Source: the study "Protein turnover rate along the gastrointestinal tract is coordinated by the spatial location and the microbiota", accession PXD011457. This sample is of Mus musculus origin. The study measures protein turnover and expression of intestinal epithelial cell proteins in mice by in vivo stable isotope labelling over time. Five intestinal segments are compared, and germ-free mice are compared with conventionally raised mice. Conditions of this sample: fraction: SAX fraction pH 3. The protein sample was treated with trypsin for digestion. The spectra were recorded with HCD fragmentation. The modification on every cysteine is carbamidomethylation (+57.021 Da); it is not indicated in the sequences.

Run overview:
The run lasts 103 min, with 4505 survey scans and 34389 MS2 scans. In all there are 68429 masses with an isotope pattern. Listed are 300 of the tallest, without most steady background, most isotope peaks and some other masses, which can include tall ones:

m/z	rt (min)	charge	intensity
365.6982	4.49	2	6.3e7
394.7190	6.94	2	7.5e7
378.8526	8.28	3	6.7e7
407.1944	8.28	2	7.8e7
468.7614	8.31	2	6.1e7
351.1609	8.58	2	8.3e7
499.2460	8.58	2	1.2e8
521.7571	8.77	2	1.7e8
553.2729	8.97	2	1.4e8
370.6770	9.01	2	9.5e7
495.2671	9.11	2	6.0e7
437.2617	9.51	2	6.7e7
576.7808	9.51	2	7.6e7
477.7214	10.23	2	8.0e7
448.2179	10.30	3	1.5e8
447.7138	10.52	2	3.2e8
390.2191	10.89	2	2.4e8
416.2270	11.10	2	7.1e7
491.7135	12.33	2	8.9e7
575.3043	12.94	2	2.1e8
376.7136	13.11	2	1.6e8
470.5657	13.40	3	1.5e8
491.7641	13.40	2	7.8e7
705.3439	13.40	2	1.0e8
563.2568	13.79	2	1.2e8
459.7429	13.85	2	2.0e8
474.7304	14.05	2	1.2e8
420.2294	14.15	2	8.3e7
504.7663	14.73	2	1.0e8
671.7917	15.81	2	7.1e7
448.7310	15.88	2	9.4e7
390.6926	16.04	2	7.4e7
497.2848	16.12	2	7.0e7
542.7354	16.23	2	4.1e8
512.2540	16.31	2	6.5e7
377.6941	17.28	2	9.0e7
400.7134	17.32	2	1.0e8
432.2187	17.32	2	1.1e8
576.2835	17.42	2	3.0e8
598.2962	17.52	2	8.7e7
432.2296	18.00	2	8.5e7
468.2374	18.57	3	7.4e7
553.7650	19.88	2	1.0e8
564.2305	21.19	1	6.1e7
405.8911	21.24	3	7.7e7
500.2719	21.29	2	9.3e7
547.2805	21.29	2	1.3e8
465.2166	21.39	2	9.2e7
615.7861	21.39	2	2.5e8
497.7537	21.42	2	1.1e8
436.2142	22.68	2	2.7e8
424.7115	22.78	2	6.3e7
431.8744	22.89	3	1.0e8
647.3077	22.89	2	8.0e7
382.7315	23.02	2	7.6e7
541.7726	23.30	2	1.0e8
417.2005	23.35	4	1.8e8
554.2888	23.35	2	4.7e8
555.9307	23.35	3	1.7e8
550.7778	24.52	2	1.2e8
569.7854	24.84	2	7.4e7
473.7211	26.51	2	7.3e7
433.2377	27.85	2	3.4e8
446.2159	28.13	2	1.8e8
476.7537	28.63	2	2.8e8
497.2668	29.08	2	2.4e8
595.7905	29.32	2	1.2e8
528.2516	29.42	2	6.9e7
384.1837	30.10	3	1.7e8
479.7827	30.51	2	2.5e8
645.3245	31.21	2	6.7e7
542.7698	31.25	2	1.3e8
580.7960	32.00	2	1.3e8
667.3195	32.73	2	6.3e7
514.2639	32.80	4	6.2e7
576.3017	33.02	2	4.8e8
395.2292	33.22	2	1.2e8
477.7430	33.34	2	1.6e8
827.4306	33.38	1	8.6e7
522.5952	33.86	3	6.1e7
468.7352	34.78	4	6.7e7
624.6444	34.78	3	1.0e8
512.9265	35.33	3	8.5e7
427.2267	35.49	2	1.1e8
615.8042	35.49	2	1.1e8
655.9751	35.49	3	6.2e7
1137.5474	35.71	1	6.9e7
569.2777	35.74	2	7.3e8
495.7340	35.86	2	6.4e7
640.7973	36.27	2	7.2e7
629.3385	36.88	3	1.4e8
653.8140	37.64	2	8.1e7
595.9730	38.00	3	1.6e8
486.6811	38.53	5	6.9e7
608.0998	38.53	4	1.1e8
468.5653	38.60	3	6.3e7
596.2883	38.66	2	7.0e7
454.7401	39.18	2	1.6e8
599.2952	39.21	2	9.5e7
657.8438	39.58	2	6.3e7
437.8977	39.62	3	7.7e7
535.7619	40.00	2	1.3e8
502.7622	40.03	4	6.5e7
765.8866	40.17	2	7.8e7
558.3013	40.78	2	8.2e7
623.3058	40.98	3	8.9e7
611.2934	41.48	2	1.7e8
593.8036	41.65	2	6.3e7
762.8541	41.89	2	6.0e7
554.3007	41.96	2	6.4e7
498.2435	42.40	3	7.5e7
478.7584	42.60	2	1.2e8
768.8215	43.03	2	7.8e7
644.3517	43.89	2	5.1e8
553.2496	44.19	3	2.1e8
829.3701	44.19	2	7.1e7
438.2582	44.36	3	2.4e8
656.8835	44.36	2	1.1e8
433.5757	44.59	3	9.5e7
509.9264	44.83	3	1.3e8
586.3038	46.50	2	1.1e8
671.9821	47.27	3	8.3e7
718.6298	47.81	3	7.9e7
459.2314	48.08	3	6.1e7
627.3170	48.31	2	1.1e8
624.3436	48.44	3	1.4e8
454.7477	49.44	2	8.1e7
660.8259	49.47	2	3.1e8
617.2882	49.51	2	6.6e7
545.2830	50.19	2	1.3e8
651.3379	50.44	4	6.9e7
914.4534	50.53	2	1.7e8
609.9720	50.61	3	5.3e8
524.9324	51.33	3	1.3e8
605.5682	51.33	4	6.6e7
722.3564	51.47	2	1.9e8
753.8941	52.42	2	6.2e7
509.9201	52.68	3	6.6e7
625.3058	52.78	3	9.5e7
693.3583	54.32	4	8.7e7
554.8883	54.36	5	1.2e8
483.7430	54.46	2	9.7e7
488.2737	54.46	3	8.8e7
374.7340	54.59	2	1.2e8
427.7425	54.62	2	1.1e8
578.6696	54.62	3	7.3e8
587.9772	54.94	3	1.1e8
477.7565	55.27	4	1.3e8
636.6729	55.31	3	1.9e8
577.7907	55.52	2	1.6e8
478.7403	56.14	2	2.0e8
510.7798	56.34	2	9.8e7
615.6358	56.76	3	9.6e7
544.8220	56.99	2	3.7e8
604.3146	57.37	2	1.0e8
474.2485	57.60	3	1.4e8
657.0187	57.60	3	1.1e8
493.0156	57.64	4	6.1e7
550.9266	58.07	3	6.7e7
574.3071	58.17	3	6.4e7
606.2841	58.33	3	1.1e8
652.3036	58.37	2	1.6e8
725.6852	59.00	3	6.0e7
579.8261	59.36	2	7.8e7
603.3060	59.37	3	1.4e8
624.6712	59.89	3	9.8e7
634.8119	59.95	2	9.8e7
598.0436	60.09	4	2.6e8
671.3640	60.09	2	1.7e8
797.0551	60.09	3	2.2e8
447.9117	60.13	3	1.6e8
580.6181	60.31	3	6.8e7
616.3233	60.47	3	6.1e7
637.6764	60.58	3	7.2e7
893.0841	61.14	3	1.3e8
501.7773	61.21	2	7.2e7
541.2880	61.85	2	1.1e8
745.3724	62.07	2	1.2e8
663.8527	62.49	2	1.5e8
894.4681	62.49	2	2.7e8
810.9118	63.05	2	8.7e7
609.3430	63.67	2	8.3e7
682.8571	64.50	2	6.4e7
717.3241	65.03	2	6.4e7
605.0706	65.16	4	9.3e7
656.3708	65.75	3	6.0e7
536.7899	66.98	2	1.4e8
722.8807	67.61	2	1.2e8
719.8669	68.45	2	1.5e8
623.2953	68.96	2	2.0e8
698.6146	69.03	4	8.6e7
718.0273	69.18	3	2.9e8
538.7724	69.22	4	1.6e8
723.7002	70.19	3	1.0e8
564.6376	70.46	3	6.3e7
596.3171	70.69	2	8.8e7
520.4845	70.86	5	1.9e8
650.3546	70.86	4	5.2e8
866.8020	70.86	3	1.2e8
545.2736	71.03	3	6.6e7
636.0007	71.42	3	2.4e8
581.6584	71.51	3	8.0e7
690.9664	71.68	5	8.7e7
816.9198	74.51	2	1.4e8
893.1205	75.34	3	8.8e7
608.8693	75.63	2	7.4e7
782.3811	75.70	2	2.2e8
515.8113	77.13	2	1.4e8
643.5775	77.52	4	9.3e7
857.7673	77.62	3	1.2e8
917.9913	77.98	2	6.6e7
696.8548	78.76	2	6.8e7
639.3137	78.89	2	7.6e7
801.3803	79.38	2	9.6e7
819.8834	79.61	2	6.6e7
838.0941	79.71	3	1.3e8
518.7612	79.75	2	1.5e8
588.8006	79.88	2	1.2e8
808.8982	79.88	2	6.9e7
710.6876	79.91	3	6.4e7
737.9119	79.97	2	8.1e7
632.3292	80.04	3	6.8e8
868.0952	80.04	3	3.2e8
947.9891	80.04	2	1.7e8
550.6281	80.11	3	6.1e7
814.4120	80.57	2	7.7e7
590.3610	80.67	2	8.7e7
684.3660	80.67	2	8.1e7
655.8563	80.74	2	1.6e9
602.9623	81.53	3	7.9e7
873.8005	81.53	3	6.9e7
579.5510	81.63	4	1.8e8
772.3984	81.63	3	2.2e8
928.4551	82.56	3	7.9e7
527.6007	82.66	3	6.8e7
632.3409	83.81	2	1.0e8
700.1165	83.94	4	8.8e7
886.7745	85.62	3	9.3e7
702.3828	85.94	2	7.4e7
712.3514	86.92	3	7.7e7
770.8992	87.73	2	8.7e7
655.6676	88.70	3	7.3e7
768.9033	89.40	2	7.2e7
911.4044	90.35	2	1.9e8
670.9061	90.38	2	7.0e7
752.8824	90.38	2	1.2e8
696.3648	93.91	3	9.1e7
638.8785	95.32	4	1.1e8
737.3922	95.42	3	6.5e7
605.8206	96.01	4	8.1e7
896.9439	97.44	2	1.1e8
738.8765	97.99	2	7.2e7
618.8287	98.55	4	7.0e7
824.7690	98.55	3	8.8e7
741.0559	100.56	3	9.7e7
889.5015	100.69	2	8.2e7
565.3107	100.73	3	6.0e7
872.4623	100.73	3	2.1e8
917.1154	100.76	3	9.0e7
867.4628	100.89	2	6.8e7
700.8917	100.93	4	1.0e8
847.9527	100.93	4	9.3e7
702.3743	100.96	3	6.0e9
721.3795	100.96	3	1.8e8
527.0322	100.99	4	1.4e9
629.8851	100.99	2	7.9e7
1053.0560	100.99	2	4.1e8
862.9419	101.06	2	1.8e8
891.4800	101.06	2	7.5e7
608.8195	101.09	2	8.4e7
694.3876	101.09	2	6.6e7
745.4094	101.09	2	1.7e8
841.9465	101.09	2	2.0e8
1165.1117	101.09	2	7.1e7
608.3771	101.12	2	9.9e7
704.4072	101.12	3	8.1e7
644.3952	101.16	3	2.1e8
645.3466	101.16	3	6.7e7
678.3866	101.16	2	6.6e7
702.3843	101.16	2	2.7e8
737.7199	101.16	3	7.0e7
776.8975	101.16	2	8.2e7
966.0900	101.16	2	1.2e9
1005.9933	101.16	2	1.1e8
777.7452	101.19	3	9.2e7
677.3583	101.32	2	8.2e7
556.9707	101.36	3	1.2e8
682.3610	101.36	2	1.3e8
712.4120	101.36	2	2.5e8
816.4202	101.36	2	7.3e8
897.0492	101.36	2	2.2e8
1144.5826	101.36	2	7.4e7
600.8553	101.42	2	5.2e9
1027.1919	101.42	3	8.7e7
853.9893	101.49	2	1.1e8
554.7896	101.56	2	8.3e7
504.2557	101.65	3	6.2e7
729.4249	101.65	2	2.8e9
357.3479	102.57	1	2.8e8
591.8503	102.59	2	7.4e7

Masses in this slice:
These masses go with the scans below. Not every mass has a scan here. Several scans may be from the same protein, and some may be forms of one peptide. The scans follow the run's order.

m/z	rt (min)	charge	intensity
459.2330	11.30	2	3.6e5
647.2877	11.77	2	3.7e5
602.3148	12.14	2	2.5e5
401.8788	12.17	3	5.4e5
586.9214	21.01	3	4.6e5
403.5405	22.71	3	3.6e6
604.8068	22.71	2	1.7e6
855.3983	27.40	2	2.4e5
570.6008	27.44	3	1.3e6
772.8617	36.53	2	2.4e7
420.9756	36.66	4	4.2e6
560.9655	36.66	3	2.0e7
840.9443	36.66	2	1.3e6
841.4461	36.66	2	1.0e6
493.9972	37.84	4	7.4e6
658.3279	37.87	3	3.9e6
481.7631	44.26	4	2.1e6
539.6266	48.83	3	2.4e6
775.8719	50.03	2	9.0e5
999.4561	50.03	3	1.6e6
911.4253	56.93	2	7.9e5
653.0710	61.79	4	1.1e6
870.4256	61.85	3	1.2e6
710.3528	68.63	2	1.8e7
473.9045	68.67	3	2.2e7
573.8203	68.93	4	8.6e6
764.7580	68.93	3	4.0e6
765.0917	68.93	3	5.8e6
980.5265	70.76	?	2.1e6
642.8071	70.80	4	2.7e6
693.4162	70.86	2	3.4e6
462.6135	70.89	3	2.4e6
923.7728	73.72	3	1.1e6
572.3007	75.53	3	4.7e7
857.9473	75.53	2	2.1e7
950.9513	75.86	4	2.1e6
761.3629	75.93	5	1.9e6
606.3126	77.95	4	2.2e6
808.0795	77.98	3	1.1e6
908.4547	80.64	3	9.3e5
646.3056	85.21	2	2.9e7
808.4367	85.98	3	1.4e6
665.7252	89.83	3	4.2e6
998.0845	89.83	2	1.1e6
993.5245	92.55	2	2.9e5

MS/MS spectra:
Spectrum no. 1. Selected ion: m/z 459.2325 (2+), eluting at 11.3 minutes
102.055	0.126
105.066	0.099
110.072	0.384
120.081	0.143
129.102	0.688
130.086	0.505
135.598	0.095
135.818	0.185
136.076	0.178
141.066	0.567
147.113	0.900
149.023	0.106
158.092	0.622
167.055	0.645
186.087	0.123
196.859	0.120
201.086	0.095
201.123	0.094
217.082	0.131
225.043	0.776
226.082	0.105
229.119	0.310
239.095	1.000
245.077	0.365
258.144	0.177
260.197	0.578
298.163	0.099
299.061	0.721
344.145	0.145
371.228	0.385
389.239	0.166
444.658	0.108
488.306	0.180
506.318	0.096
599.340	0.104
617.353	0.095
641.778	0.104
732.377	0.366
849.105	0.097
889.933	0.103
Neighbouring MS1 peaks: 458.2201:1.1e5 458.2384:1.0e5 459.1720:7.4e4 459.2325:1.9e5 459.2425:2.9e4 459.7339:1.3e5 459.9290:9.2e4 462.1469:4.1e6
Labelled peaks:
147.113: y1 +K
260.197: y2 +L
389.239: y3 +E
488.306: y4 +V
617.353: y5 +E
732.377: y6 +D
186.087: b2 +NA
129.102: y1-H2O
130.086: y1-NH3
371.228: y3-H2O
599.340: y5-H2O
158.092: a2
344.145: internal DEV
102.055: imm E
Peptide call: NADEVELK, secure, 99%

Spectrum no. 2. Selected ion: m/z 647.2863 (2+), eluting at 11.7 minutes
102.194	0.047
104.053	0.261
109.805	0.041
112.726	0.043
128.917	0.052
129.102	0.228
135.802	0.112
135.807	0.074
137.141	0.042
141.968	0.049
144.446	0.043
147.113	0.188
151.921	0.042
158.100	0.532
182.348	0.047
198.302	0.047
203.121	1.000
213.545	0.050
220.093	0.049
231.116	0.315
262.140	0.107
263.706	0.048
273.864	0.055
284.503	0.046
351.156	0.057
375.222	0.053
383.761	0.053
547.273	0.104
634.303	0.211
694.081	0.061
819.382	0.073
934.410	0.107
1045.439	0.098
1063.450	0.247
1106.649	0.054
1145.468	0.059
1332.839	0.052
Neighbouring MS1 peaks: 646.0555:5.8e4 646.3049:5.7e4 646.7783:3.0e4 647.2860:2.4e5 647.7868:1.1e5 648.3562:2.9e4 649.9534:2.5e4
Labelled peaks:
147.113: y1 +K
262.140: y2 +D
375.222: y3 +L
547.273: y5 +GD
634.303: y6 +S
819.382: y8 +GQ
934.410: y9 +D
1063.450: y10 +E
231.116: b2 +MV
129.102: y1-H2O
1045.439: y10-H2O
203.121: a2
104.053: imm M
Peptide call: MVEDGQSGDLDK, secure, 99%

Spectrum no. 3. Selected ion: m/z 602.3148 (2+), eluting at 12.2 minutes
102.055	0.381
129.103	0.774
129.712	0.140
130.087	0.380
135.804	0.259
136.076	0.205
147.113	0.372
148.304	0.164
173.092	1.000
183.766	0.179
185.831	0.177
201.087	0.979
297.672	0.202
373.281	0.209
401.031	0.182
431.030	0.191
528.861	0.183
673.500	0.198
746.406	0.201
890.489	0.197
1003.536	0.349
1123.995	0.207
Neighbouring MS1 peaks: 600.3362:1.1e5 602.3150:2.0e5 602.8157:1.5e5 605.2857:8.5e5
Labelled peaks:
147.113: y1 +K
373.281: y3 +LL
1003.536: y8
201.087: b2 +AE
129.103: y1-H2O
130.087: y1-NH3
173.092: a2
102.055: imm E
Peptide call: AEEESERLLK, probable, 90%

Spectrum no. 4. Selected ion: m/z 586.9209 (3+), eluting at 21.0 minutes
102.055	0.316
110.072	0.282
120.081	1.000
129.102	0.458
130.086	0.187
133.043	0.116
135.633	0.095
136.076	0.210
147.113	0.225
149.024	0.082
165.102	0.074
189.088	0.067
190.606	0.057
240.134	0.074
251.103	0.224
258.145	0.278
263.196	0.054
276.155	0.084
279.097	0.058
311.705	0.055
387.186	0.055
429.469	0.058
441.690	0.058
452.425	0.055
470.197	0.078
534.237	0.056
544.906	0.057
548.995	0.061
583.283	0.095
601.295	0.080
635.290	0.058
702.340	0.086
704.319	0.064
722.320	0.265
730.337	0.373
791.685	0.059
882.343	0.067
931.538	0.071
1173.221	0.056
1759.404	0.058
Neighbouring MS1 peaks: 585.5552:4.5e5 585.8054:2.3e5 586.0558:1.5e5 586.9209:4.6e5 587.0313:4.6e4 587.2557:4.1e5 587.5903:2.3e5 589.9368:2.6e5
Labelled peaks:
147.113: y1 +K
276.155: y2 +E
534.237: y4 +EE
635.290: y5 +T
722.320: y6 +S
882.343: y7 +C
601.295: b5
730.337: b6 +E
129.102: y1-H2O
130.086: y1-NH3
258.145: y2-H2O
387.186: y3-H2O
470.197: b4-H2O
583.283: b5-H2O
102.055: a1
189.088: a2
702.340: a6
120.081: imm F
133.043: imm C(cam)
Peptide call: ESRDLEFCSTEEEK, secure, 99%

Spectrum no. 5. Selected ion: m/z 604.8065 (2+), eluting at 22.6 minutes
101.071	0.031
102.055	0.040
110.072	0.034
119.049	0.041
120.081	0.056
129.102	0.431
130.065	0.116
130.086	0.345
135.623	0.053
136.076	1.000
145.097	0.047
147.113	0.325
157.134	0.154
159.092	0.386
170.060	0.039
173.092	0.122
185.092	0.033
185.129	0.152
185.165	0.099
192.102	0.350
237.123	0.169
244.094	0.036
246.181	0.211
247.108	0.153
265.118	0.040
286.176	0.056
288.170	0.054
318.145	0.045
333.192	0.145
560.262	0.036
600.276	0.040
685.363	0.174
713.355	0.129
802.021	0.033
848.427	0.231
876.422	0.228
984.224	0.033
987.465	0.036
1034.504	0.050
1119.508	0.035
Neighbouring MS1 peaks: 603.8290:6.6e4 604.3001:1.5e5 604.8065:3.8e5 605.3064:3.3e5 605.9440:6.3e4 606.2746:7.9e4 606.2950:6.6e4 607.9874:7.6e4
Labelled peaks:
147.113: y1 +K
333.192: y2 +W
600.276: b5
713.355: b6 +L
876.422: b7 +Y
129.102: y1-H2O
130.086: y1-NH3
848.427: y6-H2O
102.055: a1
685.363: a6
101.071: imm Q
136.076: imm Y
159.092: imm W
Peptide call: EGREQLYWK, probable, 95%

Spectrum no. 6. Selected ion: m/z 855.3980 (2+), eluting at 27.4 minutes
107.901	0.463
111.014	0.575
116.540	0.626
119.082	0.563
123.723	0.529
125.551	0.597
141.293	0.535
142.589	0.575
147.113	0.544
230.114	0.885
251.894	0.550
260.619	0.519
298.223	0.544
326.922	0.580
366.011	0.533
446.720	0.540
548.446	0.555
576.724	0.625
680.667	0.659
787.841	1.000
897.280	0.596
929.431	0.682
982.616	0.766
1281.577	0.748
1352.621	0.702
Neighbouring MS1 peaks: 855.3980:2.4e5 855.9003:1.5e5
Labelled peaks:
929.431: y7
1281.577: y10 +SQH
1352.621: y11 +A
230.114: b2 +TQ
Peptide call: TQQASQHIRFSEYD, probable, 90%

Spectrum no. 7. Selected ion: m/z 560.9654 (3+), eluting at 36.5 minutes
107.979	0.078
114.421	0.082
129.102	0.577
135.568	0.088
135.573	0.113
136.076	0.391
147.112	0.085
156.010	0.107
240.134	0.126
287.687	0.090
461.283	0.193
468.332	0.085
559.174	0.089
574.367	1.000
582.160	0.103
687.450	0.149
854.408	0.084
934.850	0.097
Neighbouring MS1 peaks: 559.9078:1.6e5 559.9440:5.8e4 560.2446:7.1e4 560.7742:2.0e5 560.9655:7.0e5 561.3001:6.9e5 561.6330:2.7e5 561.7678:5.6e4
Labelled peaks:
147.112: y1 +K
461.283: y4 +SRA
574.367: y5 +L
287.687: y5++
687.450: y6 +I
129.102: y1-H2O
240.134: b2-H2O
136.076: imm Y
Peptide call: EKEESYDLILSRAK, probable, 90%

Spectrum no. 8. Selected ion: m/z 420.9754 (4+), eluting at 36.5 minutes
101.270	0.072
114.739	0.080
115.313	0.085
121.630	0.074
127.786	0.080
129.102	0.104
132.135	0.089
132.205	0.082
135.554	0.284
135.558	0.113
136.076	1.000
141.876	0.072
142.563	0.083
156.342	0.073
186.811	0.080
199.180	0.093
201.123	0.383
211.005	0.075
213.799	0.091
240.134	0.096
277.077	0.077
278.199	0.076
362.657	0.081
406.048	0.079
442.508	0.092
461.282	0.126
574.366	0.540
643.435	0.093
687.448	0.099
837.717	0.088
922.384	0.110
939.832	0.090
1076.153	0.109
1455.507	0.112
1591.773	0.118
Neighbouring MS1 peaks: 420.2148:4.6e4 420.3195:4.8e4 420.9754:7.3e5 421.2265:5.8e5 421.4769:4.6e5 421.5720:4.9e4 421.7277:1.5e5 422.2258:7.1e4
Same neutral mass as scan 7, in a different charge state and at about the same time. The peaks in common include that scan's y4, y5 and y6.
Labelled peaks:
461.282: y4
574.366: y5 +L
687.448: y6 +I
129.102: y1-H2O
201.123: y2-NH3
240.134: b2-H2O
136.076: imm Y
Peptide call: EKEESYDLILSRAK, uncertain, 60%

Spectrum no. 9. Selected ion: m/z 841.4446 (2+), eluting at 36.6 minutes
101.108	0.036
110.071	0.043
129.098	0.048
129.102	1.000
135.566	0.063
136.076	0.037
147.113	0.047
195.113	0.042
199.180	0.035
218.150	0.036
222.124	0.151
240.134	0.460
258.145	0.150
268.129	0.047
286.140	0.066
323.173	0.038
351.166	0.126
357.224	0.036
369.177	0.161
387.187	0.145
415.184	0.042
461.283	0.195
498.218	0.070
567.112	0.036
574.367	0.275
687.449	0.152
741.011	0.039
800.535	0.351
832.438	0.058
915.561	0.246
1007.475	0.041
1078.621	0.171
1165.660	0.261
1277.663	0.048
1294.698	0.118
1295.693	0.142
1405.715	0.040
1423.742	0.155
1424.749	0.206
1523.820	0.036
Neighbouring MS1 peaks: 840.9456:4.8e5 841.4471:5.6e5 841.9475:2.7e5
Labelled peaks:
147.113: y1 +K
218.150: y2 +A
461.283: y4 +SR
574.367: y5 +L
687.449: y6 +I
800.535: y7 +L
915.561: y8 +D
1078.621: y9 +Y
1165.660: y10 +S
1294.698: y11 +E
1423.742: y12 +E
258.145: b2 +EK
387.187: b3 +E
129.102: y1-H2O
357.224: y3-NH3
1277.663: y11-NH3
240.134: b2-H2O
369.177: b3-H2O
498.218: b4-H2O
832.438: p-NH3++
101.108: imm K
136.076: imm Y
1295.693: y11 M+1
1424.749: y12 M+1
Peptide call: EKEESYDLILSRAK with an M+1 precursor, secure, 99%

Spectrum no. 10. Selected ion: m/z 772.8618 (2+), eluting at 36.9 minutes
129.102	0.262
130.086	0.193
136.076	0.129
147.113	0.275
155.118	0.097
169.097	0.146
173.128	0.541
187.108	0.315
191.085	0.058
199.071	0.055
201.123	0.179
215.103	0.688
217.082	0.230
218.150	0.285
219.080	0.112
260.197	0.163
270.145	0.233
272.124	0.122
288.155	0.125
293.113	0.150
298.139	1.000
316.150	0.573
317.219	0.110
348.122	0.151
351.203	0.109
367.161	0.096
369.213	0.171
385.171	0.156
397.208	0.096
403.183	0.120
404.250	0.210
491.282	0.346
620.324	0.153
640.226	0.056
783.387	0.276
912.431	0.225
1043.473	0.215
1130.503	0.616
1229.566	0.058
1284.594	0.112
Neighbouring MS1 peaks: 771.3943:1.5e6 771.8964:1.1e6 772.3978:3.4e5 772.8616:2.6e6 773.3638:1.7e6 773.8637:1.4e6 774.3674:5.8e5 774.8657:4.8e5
Labelled peaks:
147.113: y1 +K
218.150: y2 +A
317.219: y3 +V
404.250: y4 +S
491.282: y5 +S
620.324: y6 +E
783.387: y7 +Y
912.431: y8 +E
1043.473: y9 +M
1130.503: y10 +S
1229.566: y11 +V
215.103: b2 +VD
316.150: b3 +T
129.102: y1-H2O
130.086: y1-NH3
201.123: y2-NH3
298.139: b3-H2O
397.208: b4-H2O
187.108: a2
288.155: a3
191.085: internal SM-CO
199.071: internal DT-H2O
217.082: internal DT
219.080: internal SM
293.113: internal EY
348.122: internal SME
403.183: internal DTVS
136.076: imm Y
Peptide call: VDTVSMEYESSVAK, secure, 99%

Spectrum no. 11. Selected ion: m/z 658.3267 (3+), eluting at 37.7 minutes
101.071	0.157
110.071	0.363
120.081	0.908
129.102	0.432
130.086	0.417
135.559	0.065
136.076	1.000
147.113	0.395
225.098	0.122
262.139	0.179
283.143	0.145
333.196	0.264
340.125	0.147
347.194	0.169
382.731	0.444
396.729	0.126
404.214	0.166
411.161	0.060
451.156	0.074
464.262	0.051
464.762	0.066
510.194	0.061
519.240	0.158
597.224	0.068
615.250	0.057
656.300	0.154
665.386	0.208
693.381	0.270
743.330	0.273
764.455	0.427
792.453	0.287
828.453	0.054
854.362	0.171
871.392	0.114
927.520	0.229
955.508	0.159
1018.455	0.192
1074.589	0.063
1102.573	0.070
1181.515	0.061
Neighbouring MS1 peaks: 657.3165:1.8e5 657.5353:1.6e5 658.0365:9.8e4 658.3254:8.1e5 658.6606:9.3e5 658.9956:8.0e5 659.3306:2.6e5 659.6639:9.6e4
Labelled peaks:
147.113: y1 +K
262.139: y2 +D
404.214: y4 +AA
519.240: y5 +D
656.300: y6 +H
743.330: y7 +S
871.392: y8 +Q
1018.455: y9 +F
1181.515: y10 +Y
693.381: b6
347.194: b6++
792.453: b7 +V
396.729: b7++
955.508: b8 +Y
1102.573: b9 +F
129.102: y1-H2O
130.086: y1-NH3
854.362: y8-NH3
665.386: a6
764.455: a7
927.520: a8
1074.589: a9
225.098: internal SH
340.125: internal SHD
411.161: internal SHDA
101.071: imm Q
110.071: imm H
120.081: imm F
136.076: imm Y
Peptide call: KRGFGFVYFQSHDAADK, secure, 99%

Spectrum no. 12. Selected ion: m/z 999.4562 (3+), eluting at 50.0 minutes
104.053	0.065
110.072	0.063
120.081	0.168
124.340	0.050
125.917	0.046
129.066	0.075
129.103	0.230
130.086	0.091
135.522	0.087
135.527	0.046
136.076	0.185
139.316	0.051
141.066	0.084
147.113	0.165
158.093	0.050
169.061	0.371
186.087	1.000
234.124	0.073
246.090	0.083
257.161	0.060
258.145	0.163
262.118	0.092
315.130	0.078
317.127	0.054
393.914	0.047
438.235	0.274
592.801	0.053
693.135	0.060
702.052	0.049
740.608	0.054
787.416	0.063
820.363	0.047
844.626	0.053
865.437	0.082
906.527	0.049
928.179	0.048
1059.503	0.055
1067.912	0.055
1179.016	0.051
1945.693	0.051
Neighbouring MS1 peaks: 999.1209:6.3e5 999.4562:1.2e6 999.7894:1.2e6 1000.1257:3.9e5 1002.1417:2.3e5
Labelled peaks:
147.113: y1 +K
438.235: y3 +YQ
865.437: y7
1059.503: y18++
186.087: b2 +GQ
317.127: b3 +M
129.103: y1-H2O
130.086: y1-NH3
257.161: y2-H2O
258.145: y2-NH3
169.061: b2-NH3
158.093: a2
234.124: internal NF-CO
246.090: internal MN
262.118: internal NF
315.130: internal AEN
104.053: imm M
110.072: imm H
120.081: imm F
136.076: imm Y
Peptide call: GQMNFNADSSQHKDENIDVAENLYQK with an M+1 precursor, uncertain, 60%

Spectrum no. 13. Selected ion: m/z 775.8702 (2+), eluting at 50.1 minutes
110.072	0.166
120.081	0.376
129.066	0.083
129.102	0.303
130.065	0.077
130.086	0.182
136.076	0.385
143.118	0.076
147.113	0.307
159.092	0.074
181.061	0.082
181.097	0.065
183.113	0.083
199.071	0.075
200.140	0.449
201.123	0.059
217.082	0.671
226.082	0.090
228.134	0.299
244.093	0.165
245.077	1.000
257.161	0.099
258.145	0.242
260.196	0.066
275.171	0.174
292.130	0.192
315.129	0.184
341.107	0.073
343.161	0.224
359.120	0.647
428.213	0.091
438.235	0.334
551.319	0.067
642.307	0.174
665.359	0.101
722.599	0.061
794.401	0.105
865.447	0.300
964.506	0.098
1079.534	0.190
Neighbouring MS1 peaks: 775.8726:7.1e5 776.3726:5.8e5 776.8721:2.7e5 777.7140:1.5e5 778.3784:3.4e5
Labelled peaks:
147.113: y1 +K
275.171: y2 +Q
438.235: y3 +Y
551.319: y4 +L
665.359: y5 +N
794.401: y6 +E
865.447: y7 +A
964.506: y8 +V
1079.534: y9 +D
245.077: b2 +DE
359.120: b3 +N
129.102: y1-H2O
130.086: y1-NH3
257.161: y2-H2O
258.145: y2-NH3
341.107: b3-H2O
217.082: a2
200.140: internal NI-CO
226.082: internal EN-H2O
228.134: internal NI
244.093: internal EN
292.130: internal YQ
315.129: internal AEN
343.161: internal NID
428.213: internal AENL
136.076: imm Y
Peptide call: DENIDVAENLYQK, secure, 99%

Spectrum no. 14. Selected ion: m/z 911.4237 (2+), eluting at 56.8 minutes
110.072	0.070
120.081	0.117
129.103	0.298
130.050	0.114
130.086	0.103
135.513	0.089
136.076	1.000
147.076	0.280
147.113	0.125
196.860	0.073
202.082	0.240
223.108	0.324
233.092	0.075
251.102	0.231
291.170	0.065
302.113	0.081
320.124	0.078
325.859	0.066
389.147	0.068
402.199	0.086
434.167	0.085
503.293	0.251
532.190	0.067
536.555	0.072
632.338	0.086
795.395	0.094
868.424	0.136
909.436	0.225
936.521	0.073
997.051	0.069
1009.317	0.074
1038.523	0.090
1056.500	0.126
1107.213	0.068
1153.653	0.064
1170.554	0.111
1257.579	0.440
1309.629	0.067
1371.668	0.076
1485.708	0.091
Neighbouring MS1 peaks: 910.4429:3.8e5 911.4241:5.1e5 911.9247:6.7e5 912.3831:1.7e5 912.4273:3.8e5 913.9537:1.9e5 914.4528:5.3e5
Labelled peaks:
147.076: y1 +Q
503.293: y4 +RSL
632.338: y5 +E
795.395: y6 +Y
909.436: y7 +N
1056.500: y8 +F
1170.554: y9 +N
1257.579: y10 +S
251.102: b2 +YS
130.050: y1-NH3
233.092: b2-H2O
320.124: b3-H2O
434.167: b4-H2O
223.108: a2
202.082: internal SN
402.199: internal SSNL
120.081: imm F
136.076: imm Y
Peptide call: YSSNLSNFNYERSLQ, secure, 99%

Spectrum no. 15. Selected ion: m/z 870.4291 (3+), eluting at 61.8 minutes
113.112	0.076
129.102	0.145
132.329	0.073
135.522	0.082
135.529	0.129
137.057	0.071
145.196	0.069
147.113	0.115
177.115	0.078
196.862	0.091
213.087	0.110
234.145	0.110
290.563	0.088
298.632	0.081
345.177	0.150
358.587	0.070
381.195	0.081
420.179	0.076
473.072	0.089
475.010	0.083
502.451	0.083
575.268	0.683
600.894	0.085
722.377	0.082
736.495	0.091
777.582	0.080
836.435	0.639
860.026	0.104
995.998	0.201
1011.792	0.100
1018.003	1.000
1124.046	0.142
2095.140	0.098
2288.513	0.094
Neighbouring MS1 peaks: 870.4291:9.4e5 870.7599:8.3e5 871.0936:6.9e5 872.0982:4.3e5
Labelled peaks:
147.113: y1 +K
234.145: y2 +S
575.268: y5 +PDE
722.377: b12++
836.435: b14++ +ID
1018.003: b17++ +FTD
1124.046: b19++ +PD
129.102: y1-H2O
345.177: y3-H2O
213.087: internal DP
Peptide call: TNRNSPNYRLINIDFTDPDESK, probable, 90%

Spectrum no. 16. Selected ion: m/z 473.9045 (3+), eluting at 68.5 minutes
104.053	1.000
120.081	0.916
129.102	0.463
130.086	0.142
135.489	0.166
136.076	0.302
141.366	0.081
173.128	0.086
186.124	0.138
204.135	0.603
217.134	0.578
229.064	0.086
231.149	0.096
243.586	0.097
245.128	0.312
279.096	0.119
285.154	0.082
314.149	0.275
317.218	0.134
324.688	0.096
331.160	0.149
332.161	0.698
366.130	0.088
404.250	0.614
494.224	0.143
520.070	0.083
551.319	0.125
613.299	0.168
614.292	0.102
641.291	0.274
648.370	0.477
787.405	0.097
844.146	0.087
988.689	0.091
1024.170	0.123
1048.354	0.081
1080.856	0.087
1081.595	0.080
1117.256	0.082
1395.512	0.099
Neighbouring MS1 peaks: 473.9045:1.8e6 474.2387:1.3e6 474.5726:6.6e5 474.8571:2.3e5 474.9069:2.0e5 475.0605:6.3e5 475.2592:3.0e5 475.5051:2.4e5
Labelled peaks:
204.135: y2 +GK
317.218: y3 +I
404.250: y4 +S
551.319: y5 +F
648.370: y6 +P
324.688: y6++
331.160: b3 +KSD
494.224: b4 +Y
641.291: b5 +F
129.102: y1-H2O
130.086: y1-NH3
186.124: y2-H2O
613.299: a5
217.134: internal PF-CO
245.128: internal PF
279.096: internal DY
314.149: internal PFS-H2O
332.161: internal PFS
366.130: internal SDY
104.053: imm M
120.081: imm F
136.076: imm Y
Peptide call: KSDYFMPFSIGK, secure, 99%

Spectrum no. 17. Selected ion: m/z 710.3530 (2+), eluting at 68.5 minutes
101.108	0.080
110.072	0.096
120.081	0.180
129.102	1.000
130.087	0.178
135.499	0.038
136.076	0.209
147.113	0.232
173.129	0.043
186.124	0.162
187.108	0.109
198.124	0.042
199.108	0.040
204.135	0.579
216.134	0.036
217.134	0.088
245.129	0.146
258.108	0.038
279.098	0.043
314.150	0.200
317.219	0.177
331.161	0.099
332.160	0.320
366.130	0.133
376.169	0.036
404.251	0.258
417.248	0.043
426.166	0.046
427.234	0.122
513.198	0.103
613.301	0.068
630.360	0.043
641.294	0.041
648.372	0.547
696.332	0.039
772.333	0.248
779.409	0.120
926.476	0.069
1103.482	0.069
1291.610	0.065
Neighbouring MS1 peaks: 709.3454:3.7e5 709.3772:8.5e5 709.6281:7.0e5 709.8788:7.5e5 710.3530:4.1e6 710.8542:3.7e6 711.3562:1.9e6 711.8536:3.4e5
Same neutral mass as scan 16, at another charge and at about the same time. The peaks in common include that scan's b3, b5, y2, y3, y4 and y6.
Labelled peaks:
147.113: y1 +K
204.135: y2 +G
317.219: y3 +I
404.251: y4 +S
648.372: y6 +PF
779.409: y7 +M
926.476: y8 +F
1291.610: y11 +SDY
216.134: b2 +KS
331.161: b3 +D
641.294: b5 +YF
772.333: b6 +M
1103.482: b9 +PFS
129.102: y1-H2O
130.087: y1-NH3
186.124: y2-H2O
187.108: y2-NH3
630.360: y6-H2O
198.124: b2-H2O
199.108: b2-NH3
101.108: a1
613.301: a5
217.134: internal PF-CO
245.129: internal PF
279.098: internal DY
314.150: internal PFS-H2O
332.160: internal PFS
366.130: internal SDY
376.169: internal FMP
426.166: internal DYF
513.198: internal SDYF
120.081: imm F
136.076: imm Y
Peptide call: KSDYFMPFSIGK, secure, 99%

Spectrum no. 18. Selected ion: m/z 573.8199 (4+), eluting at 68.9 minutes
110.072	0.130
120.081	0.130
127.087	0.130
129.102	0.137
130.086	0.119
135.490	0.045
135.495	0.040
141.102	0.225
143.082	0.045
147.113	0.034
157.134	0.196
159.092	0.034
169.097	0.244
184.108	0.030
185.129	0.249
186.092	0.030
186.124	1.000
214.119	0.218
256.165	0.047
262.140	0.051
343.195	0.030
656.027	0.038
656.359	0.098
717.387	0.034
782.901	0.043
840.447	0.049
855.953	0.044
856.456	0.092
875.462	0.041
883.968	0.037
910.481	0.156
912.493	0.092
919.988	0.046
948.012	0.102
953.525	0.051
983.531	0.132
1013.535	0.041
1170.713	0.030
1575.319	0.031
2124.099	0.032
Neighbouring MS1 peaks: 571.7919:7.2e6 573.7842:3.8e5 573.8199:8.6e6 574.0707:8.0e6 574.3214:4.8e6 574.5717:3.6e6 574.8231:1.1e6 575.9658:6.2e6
Labelled peaks:
147.113: y1 +K
262.140: y2 +D
840.447: y6
953.525: y7 +L
855.953: y14++
912.493: y15++ +L
948.012: y16++ +A
983.531: y17++ +A
656.027: y17+++
214.119: b2 +NV
129.102: y1-H2O
130.086: y1-NH3
343.195: y3-H2O
186.124: a2
143.082: internal AA
157.134: internal IA-CO
185.129: internal IA
256.165: internal IAA
110.072: imm H
159.092: imm W
Peptide call: NVIAALNSRTGEILWRHVDK, probable, 90%

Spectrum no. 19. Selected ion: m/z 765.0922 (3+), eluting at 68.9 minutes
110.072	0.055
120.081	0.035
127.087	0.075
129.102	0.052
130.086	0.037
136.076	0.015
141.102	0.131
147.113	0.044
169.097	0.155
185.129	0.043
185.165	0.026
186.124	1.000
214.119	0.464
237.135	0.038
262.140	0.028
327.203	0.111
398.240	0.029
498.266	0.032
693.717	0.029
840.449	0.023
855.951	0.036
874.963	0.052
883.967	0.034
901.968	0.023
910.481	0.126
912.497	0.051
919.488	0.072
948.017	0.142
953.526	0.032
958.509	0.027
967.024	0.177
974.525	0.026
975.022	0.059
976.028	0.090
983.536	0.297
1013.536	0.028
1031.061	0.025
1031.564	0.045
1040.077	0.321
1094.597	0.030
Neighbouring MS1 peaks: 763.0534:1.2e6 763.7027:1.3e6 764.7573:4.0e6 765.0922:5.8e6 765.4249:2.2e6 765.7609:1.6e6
Labelled peaks:
147.113: y1 +K
262.140: y2 +D
498.266: y4 +HV
840.449: y6 +WR
953.526: y7 +L
855.951: y14++
912.497: y15++ +L
948.017: y16++ +A
983.536: y17++ +A
1040.077: y18++ +I
693.717: y18+++
214.119: b2 +NV
327.203: b3 +I
398.240: b4 +A
129.102: y1-H2O
130.086: y1-NH3
974.525: y17-H2O++
975.022: y17-NH3++
1031.061: y18-H2O++
1031.564: y18-NH3++
186.124: a2
185.129: internal IA
237.135: internal HV
110.072: imm H
Peptide call: NVIAALNSRTGEILWRHVDK with an M+1 precursor, secure, 99%

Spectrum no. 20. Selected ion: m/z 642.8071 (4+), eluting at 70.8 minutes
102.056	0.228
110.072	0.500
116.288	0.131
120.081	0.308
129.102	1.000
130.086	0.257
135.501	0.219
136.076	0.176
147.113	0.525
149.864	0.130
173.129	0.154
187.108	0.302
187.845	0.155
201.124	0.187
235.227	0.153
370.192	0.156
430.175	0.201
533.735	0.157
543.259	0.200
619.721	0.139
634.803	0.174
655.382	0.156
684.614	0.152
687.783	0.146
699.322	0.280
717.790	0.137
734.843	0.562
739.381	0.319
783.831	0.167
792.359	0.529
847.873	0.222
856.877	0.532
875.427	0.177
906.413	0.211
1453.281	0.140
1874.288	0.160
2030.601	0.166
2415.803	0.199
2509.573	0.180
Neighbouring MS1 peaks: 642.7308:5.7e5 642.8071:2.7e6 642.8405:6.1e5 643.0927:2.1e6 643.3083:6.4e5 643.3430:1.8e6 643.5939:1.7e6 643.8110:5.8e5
Labelled peaks:
147.113: y1 +K
634.803: y11++
699.322: y12++ +E
734.843: y13++ +A
792.359: y14++ +D
856.877: y15++ +E
906.413: y16++ +V
543.259: b5
129.102: y1-H2O
130.086: y1-NH3
847.873: y15-H2O++
739.381: b7-H2O
173.129: internal TV-CO
201.124: internal TV
430.175: internal PTAC
102.056: imm E
Peptide call: IPTACITVEDAEMMSRMASRGNK, probable, 90%

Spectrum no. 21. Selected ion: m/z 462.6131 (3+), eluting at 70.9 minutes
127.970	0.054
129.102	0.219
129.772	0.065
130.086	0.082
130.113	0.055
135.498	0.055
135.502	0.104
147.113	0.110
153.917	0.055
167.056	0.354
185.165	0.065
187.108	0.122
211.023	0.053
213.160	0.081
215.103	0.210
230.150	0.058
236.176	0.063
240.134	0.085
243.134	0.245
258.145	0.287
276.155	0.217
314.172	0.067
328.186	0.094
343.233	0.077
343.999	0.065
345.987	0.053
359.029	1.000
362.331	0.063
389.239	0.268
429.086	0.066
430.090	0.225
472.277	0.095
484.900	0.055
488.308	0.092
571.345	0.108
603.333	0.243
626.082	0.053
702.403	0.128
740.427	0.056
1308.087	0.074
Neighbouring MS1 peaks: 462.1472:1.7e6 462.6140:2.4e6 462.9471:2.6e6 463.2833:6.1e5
Labelled peaks:
147.113: y1 +K
276.155: y2 +E
389.239: y3 +L
488.308: y4 +V
603.333: y5 +D
702.403: y6 +V
230.150: b2 +TK
343.233: b3 +I
472.277: b4 +E
571.345: b5 +V
129.102: y1-H2O
130.086: y1-NH3
258.145: y2-H2O
314.172: internal VDV
328.186: internal LVD
Peptide call: TKIEVLVDVLEK, secure, 99%

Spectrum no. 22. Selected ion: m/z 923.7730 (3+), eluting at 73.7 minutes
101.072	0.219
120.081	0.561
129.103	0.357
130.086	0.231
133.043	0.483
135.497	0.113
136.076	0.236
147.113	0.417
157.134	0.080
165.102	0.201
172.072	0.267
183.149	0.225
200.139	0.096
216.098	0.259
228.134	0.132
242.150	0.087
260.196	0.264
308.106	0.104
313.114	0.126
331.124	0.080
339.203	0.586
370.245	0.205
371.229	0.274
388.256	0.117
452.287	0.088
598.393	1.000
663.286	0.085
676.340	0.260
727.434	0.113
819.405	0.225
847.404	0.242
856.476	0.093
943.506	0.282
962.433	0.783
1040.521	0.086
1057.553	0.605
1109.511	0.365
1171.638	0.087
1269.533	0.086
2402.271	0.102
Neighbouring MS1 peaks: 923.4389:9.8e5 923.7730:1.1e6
Labelled peaks:
147.113: y1 +K
260.196: y2 +L
388.256: y3 +Q
598.393: y5 +PL
727.434: y6 +E
856.476: y7 +E
943.506: y8 +S
1057.553: y9 +N
172.072: b2 +NG
663.286: b6
847.404: b8 +AL
962.433: b9 +D
1109.511: b10 +F
1269.533: b11 +C
129.103: y1-H2O
130.086: y1-NH3
370.245: y3-H2O
371.229: y3-NH3
1040.521: y9-NH3
200.139: internal NI-CO
216.098: internal SQ
228.134: internal NI
242.150: internal LQ
308.106: internal FC
313.114: internal NSE-H2O
331.124: internal NSE
339.203: internal PLQ
452.287: internal PLQL
101.072: imm Q
120.081: imm F
133.043: imm C(cam)
136.076: imm Y
Peptide call: NGDGYRALDFCSQNINSEEPLQLK with an M+1 precursor, secure, 98%

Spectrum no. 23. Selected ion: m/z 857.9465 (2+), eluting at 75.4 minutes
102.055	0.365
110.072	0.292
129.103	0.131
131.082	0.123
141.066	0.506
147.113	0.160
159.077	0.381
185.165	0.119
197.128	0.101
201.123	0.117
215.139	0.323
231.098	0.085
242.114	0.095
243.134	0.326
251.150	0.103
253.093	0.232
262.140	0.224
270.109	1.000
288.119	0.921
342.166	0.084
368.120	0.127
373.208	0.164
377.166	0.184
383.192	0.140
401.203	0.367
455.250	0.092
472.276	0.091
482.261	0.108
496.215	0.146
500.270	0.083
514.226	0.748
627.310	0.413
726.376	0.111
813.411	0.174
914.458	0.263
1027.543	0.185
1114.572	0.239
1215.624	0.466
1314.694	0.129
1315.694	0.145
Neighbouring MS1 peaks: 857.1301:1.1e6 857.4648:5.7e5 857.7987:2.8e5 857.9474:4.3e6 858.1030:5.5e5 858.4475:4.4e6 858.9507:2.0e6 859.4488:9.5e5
Labelled peaks:
147.113: y1 +K
262.140: y2 +D
377.166: y3 +D
514.226: y4 +H
627.310: y5 +L
726.376: y6 +V
813.411: y7 +S
914.458: y8 +T
1027.543: y9 +L
1114.572: y10 +S
1215.624: y11 +T
1314.694: y12 +V
159.077: b2 +GT
288.119: b3 +E
401.203: b4 +L
500.270: b5 +V
129.103: y1-H2O
496.215: y4-H2O
141.066: b2-H2O
270.109: b3-H2O
383.192: b4-H2O
482.261: b5-H2O
131.082: a2
373.208: a4
472.276: a5
197.128: internal LT-H2O
201.123: internal VT
215.139: internal LT
231.098: internal TE
243.134: internal EL
251.150: internal LH
253.093: internal HD
368.120: internal HDD
102.055: imm E
110.072: imm H
1315.694: y12 M+1
Peptide call: GTELVTSLTSVLHDDK, secure, 99%

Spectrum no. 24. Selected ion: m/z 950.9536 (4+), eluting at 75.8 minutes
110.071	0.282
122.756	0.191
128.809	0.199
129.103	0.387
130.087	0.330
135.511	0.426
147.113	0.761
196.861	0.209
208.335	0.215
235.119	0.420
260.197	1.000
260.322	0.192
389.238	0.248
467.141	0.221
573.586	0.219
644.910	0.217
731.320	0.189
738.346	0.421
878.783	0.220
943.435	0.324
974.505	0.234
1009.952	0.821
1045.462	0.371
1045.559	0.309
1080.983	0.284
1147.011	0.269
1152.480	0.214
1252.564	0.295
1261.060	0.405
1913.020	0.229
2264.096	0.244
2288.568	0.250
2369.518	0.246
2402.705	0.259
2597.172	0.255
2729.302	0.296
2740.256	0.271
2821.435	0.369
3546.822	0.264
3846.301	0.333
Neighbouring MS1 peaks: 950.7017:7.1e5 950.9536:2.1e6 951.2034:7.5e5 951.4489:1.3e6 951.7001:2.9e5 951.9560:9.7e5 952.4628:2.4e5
Labelled peaks:
147.113: y1 +K
260.197: y2 +L
389.238: y3 +E
974.505: y9
1045.559: y10 +A
738.346: b12++
1009.952: b17++
1045.462: b18++ +A
1080.983: b19++ +A
1261.060: b23++
129.103: y1-H2O
130.087: y1-NH3
943.435: b16-H2O++
1252.564: b23-NH3++
235.119: internal PH
110.071: imm H
Peptide call: RSRCFGFVTYSNVEEADAAMAASPHAVDGNTVELK with an M+1 precursor, probable, 90%

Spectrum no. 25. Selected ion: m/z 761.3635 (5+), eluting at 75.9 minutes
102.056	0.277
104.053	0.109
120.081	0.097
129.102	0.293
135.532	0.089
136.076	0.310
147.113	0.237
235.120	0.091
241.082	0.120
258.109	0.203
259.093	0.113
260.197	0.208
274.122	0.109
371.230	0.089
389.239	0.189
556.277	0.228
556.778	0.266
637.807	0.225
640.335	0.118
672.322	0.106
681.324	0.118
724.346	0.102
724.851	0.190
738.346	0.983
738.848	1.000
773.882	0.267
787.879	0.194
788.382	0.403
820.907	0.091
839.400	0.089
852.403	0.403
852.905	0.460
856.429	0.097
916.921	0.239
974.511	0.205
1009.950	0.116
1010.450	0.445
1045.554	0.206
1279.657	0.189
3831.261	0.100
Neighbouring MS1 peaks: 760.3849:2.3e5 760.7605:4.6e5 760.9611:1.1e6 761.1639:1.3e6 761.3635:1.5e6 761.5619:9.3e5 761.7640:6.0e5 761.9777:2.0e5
Labelled peaks:
147.113: y1 +K
260.197: y2 +L
389.239: y3 +E
974.511: y9
1045.554: y10 +A
1279.657: y12 +PH
640.335: y12++
556.277: b9++
637.807: b10++ +Y
681.324: b11++ +S
738.346: b12++ +N
787.879: b13++ +V
852.403: b14++ +E
916.921: b15++ +E
1009.950: b17++ +AD
129.102: y1-H2O
371.230: y3-H2O
672.322: b11-H2O++
235.120: internal PH
241.082: internal EE-H2O
258.109: internal ADA
259.093: internal EE
274.122: internal AAM
102.056: imm E
104.053: imm M
120.081: imm F
136.076: imm Y
556.778: b9++ M+1
738.848: b12++ M+1
788.382: b13++ M+1
852.905: b14++ M+1
1010.450: b17++ M+1
Peptide call: RSRCFGFVTYSNVEEADAAMAASPHAVDGNTVELK with an M+3 precursor, probable, 90%

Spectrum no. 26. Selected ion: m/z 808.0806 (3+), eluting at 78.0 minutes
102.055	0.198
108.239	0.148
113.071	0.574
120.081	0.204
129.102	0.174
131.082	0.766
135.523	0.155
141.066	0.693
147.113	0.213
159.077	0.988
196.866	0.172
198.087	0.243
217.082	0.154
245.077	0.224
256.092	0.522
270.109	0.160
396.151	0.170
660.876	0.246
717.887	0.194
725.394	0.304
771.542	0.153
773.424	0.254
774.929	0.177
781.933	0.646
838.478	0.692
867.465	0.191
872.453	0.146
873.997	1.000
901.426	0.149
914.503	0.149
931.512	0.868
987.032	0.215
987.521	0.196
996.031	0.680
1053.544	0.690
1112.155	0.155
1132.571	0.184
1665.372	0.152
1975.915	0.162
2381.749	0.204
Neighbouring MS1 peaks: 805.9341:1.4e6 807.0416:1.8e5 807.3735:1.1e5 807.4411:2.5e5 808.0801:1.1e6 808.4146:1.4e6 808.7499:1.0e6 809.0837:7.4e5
Labelled peaks:
147.113: y1 +K
660.876: y11++
725.394: y12++ +E
781.933: y13++ +I
838.478: y14++ +L
873.997: y15++ +A
931.512: y16++ +D
996.031: y17++ +E
1053.544: y18++ +D
1132.571: y20++ +GT
159.077: b2 +GT
129.102: y1-H2O
773.424: y13-NH3++
987.032: y17-H2O++
987.521: y17-NH3++
141.066: b2-H2O
198.087: b3-H2O
131.082: a2
217.082: internal TD
245.077: internal DE
102.055: imm E
Peptide call: GTGTDEDALIEILTTRSSRQMK, probable, 90%

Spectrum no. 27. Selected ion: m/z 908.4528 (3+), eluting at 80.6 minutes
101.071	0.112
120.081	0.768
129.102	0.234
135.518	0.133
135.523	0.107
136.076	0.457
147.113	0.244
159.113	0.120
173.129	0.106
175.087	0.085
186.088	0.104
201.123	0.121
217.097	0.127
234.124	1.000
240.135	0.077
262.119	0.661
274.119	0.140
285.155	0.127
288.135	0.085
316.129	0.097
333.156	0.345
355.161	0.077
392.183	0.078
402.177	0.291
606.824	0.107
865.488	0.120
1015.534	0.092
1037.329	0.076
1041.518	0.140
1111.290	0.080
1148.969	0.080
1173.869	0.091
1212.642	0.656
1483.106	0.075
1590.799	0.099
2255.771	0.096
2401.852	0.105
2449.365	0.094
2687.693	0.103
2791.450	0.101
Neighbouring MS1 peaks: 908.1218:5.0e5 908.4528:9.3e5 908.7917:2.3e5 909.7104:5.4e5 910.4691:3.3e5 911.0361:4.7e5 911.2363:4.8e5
Labelled peaks:
147.113: y1 +K
865.488: y7
1212.642: y10 +PSY
606.824: y10++
1590.799: y14
262.119: b2 +NF
333.156: b3 +A
129.102: y1-H2O
316.129: b3-NH3
402.177: b4-H2O
234.124: a2
173.129: internal SL-CO
186.088: internal QG
201.123: internal SL
285.155: internal VQG
101.071: imm Q
120.081: imm F
136.076: imm Y
Peptide call: NFASVQGVSLESGSFPSYSAYRLQK with an M+1 precursor, probable, 85%

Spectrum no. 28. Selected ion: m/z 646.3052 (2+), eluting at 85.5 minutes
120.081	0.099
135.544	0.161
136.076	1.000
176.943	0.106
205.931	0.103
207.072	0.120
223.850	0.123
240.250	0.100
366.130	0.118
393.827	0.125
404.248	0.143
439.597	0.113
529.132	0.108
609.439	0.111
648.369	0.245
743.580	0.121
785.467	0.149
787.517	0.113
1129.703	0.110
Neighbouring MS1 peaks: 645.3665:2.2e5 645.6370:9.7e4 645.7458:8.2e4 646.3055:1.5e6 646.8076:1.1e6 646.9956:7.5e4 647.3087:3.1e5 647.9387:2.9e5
Compared with scan 16, this peptide measures about 128.10 Da lighter. Shared peaks include that scan's y4 and y6. Moved by the same mass: scan 16's b4 to 366.130 (b3 here).
Labelled peaks:
404.248: y4
648.369: y6 +PF
366.130: b3 +SDY
120.081: imm F
136.076: imm Y
Peptide call: SDYFMPFSIGK, probable, 90%

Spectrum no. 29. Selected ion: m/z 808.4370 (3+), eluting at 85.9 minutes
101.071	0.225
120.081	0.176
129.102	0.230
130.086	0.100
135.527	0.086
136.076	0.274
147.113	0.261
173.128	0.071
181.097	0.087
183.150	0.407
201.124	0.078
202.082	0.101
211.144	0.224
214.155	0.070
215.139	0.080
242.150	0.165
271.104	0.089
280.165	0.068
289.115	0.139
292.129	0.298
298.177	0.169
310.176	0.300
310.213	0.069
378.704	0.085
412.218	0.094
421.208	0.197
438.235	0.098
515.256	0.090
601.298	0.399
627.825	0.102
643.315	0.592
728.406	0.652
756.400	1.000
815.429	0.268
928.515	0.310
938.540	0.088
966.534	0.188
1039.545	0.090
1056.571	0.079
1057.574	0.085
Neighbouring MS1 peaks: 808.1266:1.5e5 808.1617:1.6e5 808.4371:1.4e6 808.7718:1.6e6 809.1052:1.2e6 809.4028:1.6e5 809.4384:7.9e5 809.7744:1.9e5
Labelled peaks:
147.113: y1 +K
310.176: y2 +Y
438.235: y3 +Q
601.298: y4 +Y
815.429: y6 +TL
928.515: y7 +L
1056.571: y8 +Q
515.256: b5
643.315: b6 +Q
756.400: b7 +L
378.704: b7++
966.534: b9 +PL
627.825: b12++ +SNS
1057.574: b19++
129.102: y1-H2O
130.086: y1-NH3
421.208: y3-NH3
1039.545: y8-NH3
728.406: a7
938.540: a9
173.128: internal LS-CO
183.150: internal LP-CO
201.124: internal LS
202.082: internal SN
211.144: internal LP
214.155: internal QL-CO
215.139: internal LT
242.150: internal QL
271.104: internal SNS-H2O
280.165: internal PLS-H2O
289.115: internal SNS
292.129: internal YQ
298.177: internal PLS
412.218: internal PLSN
101.071: imm Q
136.076: imm Y
Peptide call: ERSAAQLPLSNSLQLTLYQYK, secure, 99%

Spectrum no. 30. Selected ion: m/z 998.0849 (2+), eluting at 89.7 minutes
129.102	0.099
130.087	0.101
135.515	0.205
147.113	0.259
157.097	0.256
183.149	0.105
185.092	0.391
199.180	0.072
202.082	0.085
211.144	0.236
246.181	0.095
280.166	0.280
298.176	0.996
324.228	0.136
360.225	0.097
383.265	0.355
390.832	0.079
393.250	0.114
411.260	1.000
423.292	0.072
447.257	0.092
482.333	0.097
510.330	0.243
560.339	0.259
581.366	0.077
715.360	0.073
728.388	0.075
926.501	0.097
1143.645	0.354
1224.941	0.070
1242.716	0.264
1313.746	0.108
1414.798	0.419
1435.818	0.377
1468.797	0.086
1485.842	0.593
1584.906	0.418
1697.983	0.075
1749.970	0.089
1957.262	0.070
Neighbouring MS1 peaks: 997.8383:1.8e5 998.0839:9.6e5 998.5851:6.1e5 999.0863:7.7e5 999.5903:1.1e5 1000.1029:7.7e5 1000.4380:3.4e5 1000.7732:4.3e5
Labelled peaks:
147.113: y1 +K
246.181: y2 +V
360.225: y3 +N
447.257: y4 +S
560.339: y5 +I
1143.645: y11
1242.716: y12 +V
1313.746: y13 +A
1414.798: y14 +T
1485.842: y15 +A
1584.906: y16 +V
1697.983: y17 +L
185.092: b2 +SP
298.176: b3 +I
411.260: b4 +L
510.330: b5 +V
581.366: b6 +A
1435.818: b15
1749.970: b18 +ISN
129.102: y1-H2O
130.087: y1-NH3
1468.797: y15-NH3
280.166: b3-H2O
393.250: b4-H2O
157.097: a2
383.265: a4
482.333: a5
183.149: internal PI-CO
202.082: internal SN
211.144: internal PI
324.228: internal PIL
Peptide call: SPILVATAVAARGLDISNVK, secure, 99%

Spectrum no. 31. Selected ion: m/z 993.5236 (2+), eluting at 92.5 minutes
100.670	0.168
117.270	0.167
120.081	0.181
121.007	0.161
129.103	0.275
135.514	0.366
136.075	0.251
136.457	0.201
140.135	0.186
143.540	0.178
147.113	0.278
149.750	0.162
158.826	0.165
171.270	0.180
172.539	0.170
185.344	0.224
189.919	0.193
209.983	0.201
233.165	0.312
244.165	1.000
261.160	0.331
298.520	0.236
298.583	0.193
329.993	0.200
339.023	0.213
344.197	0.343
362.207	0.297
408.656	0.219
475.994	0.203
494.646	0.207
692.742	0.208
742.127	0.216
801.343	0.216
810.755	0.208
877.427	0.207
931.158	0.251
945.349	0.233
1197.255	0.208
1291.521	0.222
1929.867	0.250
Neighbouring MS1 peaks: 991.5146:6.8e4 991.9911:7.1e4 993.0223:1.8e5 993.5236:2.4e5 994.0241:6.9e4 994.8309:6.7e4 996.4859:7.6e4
Labelled peaks: none made
Peptide call: unknown

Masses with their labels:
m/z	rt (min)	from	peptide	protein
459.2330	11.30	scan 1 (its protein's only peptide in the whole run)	NADEVELK	Col12a1 (rests on one peptide)
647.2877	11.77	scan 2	MVEDGQSGDLDK	Rreb1
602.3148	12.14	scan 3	AEEESERLLK	Asns
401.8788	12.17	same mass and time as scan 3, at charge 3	AEEESERLLK	Asns
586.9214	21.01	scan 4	ESRDLEFCSTEEEK	Larp7
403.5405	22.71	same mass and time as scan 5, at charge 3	EGREQLYWK	C1galt1
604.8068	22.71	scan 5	EGREQLYWK	C1galt1
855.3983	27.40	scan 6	TQQASQHIRFSEYD	Larp7
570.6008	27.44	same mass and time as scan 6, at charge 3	TQQASQHIRFSEYD	Larp7
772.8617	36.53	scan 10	VDTVSMEYESSVAK	B4galnt2
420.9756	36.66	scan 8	EKEESYDLILSRAK (uncertain)	Gsta4, if the peptide is right
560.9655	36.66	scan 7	EKEESYDLILSRAK	Gsta4
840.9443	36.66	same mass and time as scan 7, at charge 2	EKEESYDLILSRAK	Gsta4
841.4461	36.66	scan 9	EKEESYDLILSRAK with an M+1 precursor	Gsta4
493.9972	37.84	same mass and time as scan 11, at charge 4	KRGFGFVYFQSHDAADK	Hnrnpa0
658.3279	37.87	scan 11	KRGFGFVYFQSHDAADK	Hnrnpa0
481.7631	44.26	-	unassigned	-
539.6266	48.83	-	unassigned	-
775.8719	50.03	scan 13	DENIDVAENLYQK	C1galt1
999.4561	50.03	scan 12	GQMNFNADSSQHKDENIDVAENLYQK with an M+1 precursor (uncertain)	C1galt1, if the peptide is right
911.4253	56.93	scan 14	YSSNLSNFNYERSLQ	Api5
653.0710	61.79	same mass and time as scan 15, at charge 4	TNRNSPNYRLINIDFTDPDESK	Prep
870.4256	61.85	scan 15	TNRNSPNYRLINIDFTDPDESK	Prep
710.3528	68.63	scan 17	KSDYFMPFSIGK	Cyp2c55
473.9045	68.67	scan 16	KSDYFMPFSIGK	Cyp2c55
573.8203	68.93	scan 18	NVIAALNSRTGEILWRHVDK	Emc1
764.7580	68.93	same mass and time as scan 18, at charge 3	NVIAALNSRTGEILWRHVDK	Emc1
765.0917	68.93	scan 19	NVIAALNSRTGEILWRHVDK with an M+1 precursor	Emc1
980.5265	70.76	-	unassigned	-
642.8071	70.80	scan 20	IPTACITVEDAEMMSRMASRGNK	Cpq
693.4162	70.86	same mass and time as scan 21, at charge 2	TKIEVLVDVLEK	B4galnt2
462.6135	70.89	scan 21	TKIEVLVDVLEK	B4galnt2
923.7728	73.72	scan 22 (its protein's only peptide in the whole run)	NGDGYRALDFCSQNINSEEPLQLK with an M+1 precursor	Btnl1 (rests on one peptide)
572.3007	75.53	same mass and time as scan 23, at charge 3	GTELVTSLTSVLHDDK	Cyp2c55
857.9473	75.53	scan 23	GTELVTSLTSVLHDDK	Cyp2c55
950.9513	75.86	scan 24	RSRCFGFVTYSNVEEADAAMAASPHAVDGNTVELK with an M+1 precursor	Hnrnpa0
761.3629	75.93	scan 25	RSRCFGFVTYSNVEEADAAMAASPHAVDGNTVELK with an M+3 precursor	Hnrnpa0
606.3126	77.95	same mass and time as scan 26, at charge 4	GTGTDEDALIEILTTRSSRQMK	Anxa3
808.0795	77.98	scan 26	GTGTDEDALIEILTTRSSRQMK	Anxa3
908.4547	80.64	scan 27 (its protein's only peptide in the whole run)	NFASVQGVSLESGSFPSYSAYRLQK with an M+1 precursor	Col12a1 (rests on one peptide)
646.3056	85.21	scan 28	SDYFMPFSIGK	Cyp2c55
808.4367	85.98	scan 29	ERSAAQLPLSNSLQLTLYQYK	Ptges2
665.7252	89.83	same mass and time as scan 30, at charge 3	SPILVATAVAARGLDISNVK	Ddx3x (or a close relative)
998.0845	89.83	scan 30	SPILVATAVAARGLDISNVK	Ddx3x (or a close relative)
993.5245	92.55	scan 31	unassigned	-

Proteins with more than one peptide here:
- Scans 1 and 27: 2 peptides of Collagen alpha-1(XII) chain (Col12a1, Q60847). These scans cover residues 1337-1344 and 2535-2559 of its 3120 residues.
- Scans 4 and 6: 2 peptides of La-related protein 7 (Larp7, Q05CL8). These scans cover residues 326-339 and 557-570 of its 570 residues.
- Scans 5 and 13: 2 peptides of Glycoprotein-N-acetylgalactosamine 3-beta-galactosyltransferase 1 (C1galt1, Q9JJ06). These scans cover residues 74-86 and 138-146 of its 363 residues. Scan 12 may belong here too.
- Scans 10 and 21: 2 peptides of Beta-1,4 N-acetylgalactosaminyltransferase 2 (B4galnt2, Q09199). These scans cover residues 228-241 and 353-364 of its 510 residues.
- Scans 11, 24 and 25: 2 peptides of Heterogeneous nuclear ribonucleoprotein A0 (Hnrnpa0, Q9CX86). These scans cover residues 46-80 and 138-154 of its 305 residues.
- Scans 16, 17, 23 and 28: 3 peptides of Cytochrome P450 2C55 (Cyp2c55, Q9D816). These scans cover residues 384-399 and 421-432 of its 490 residues.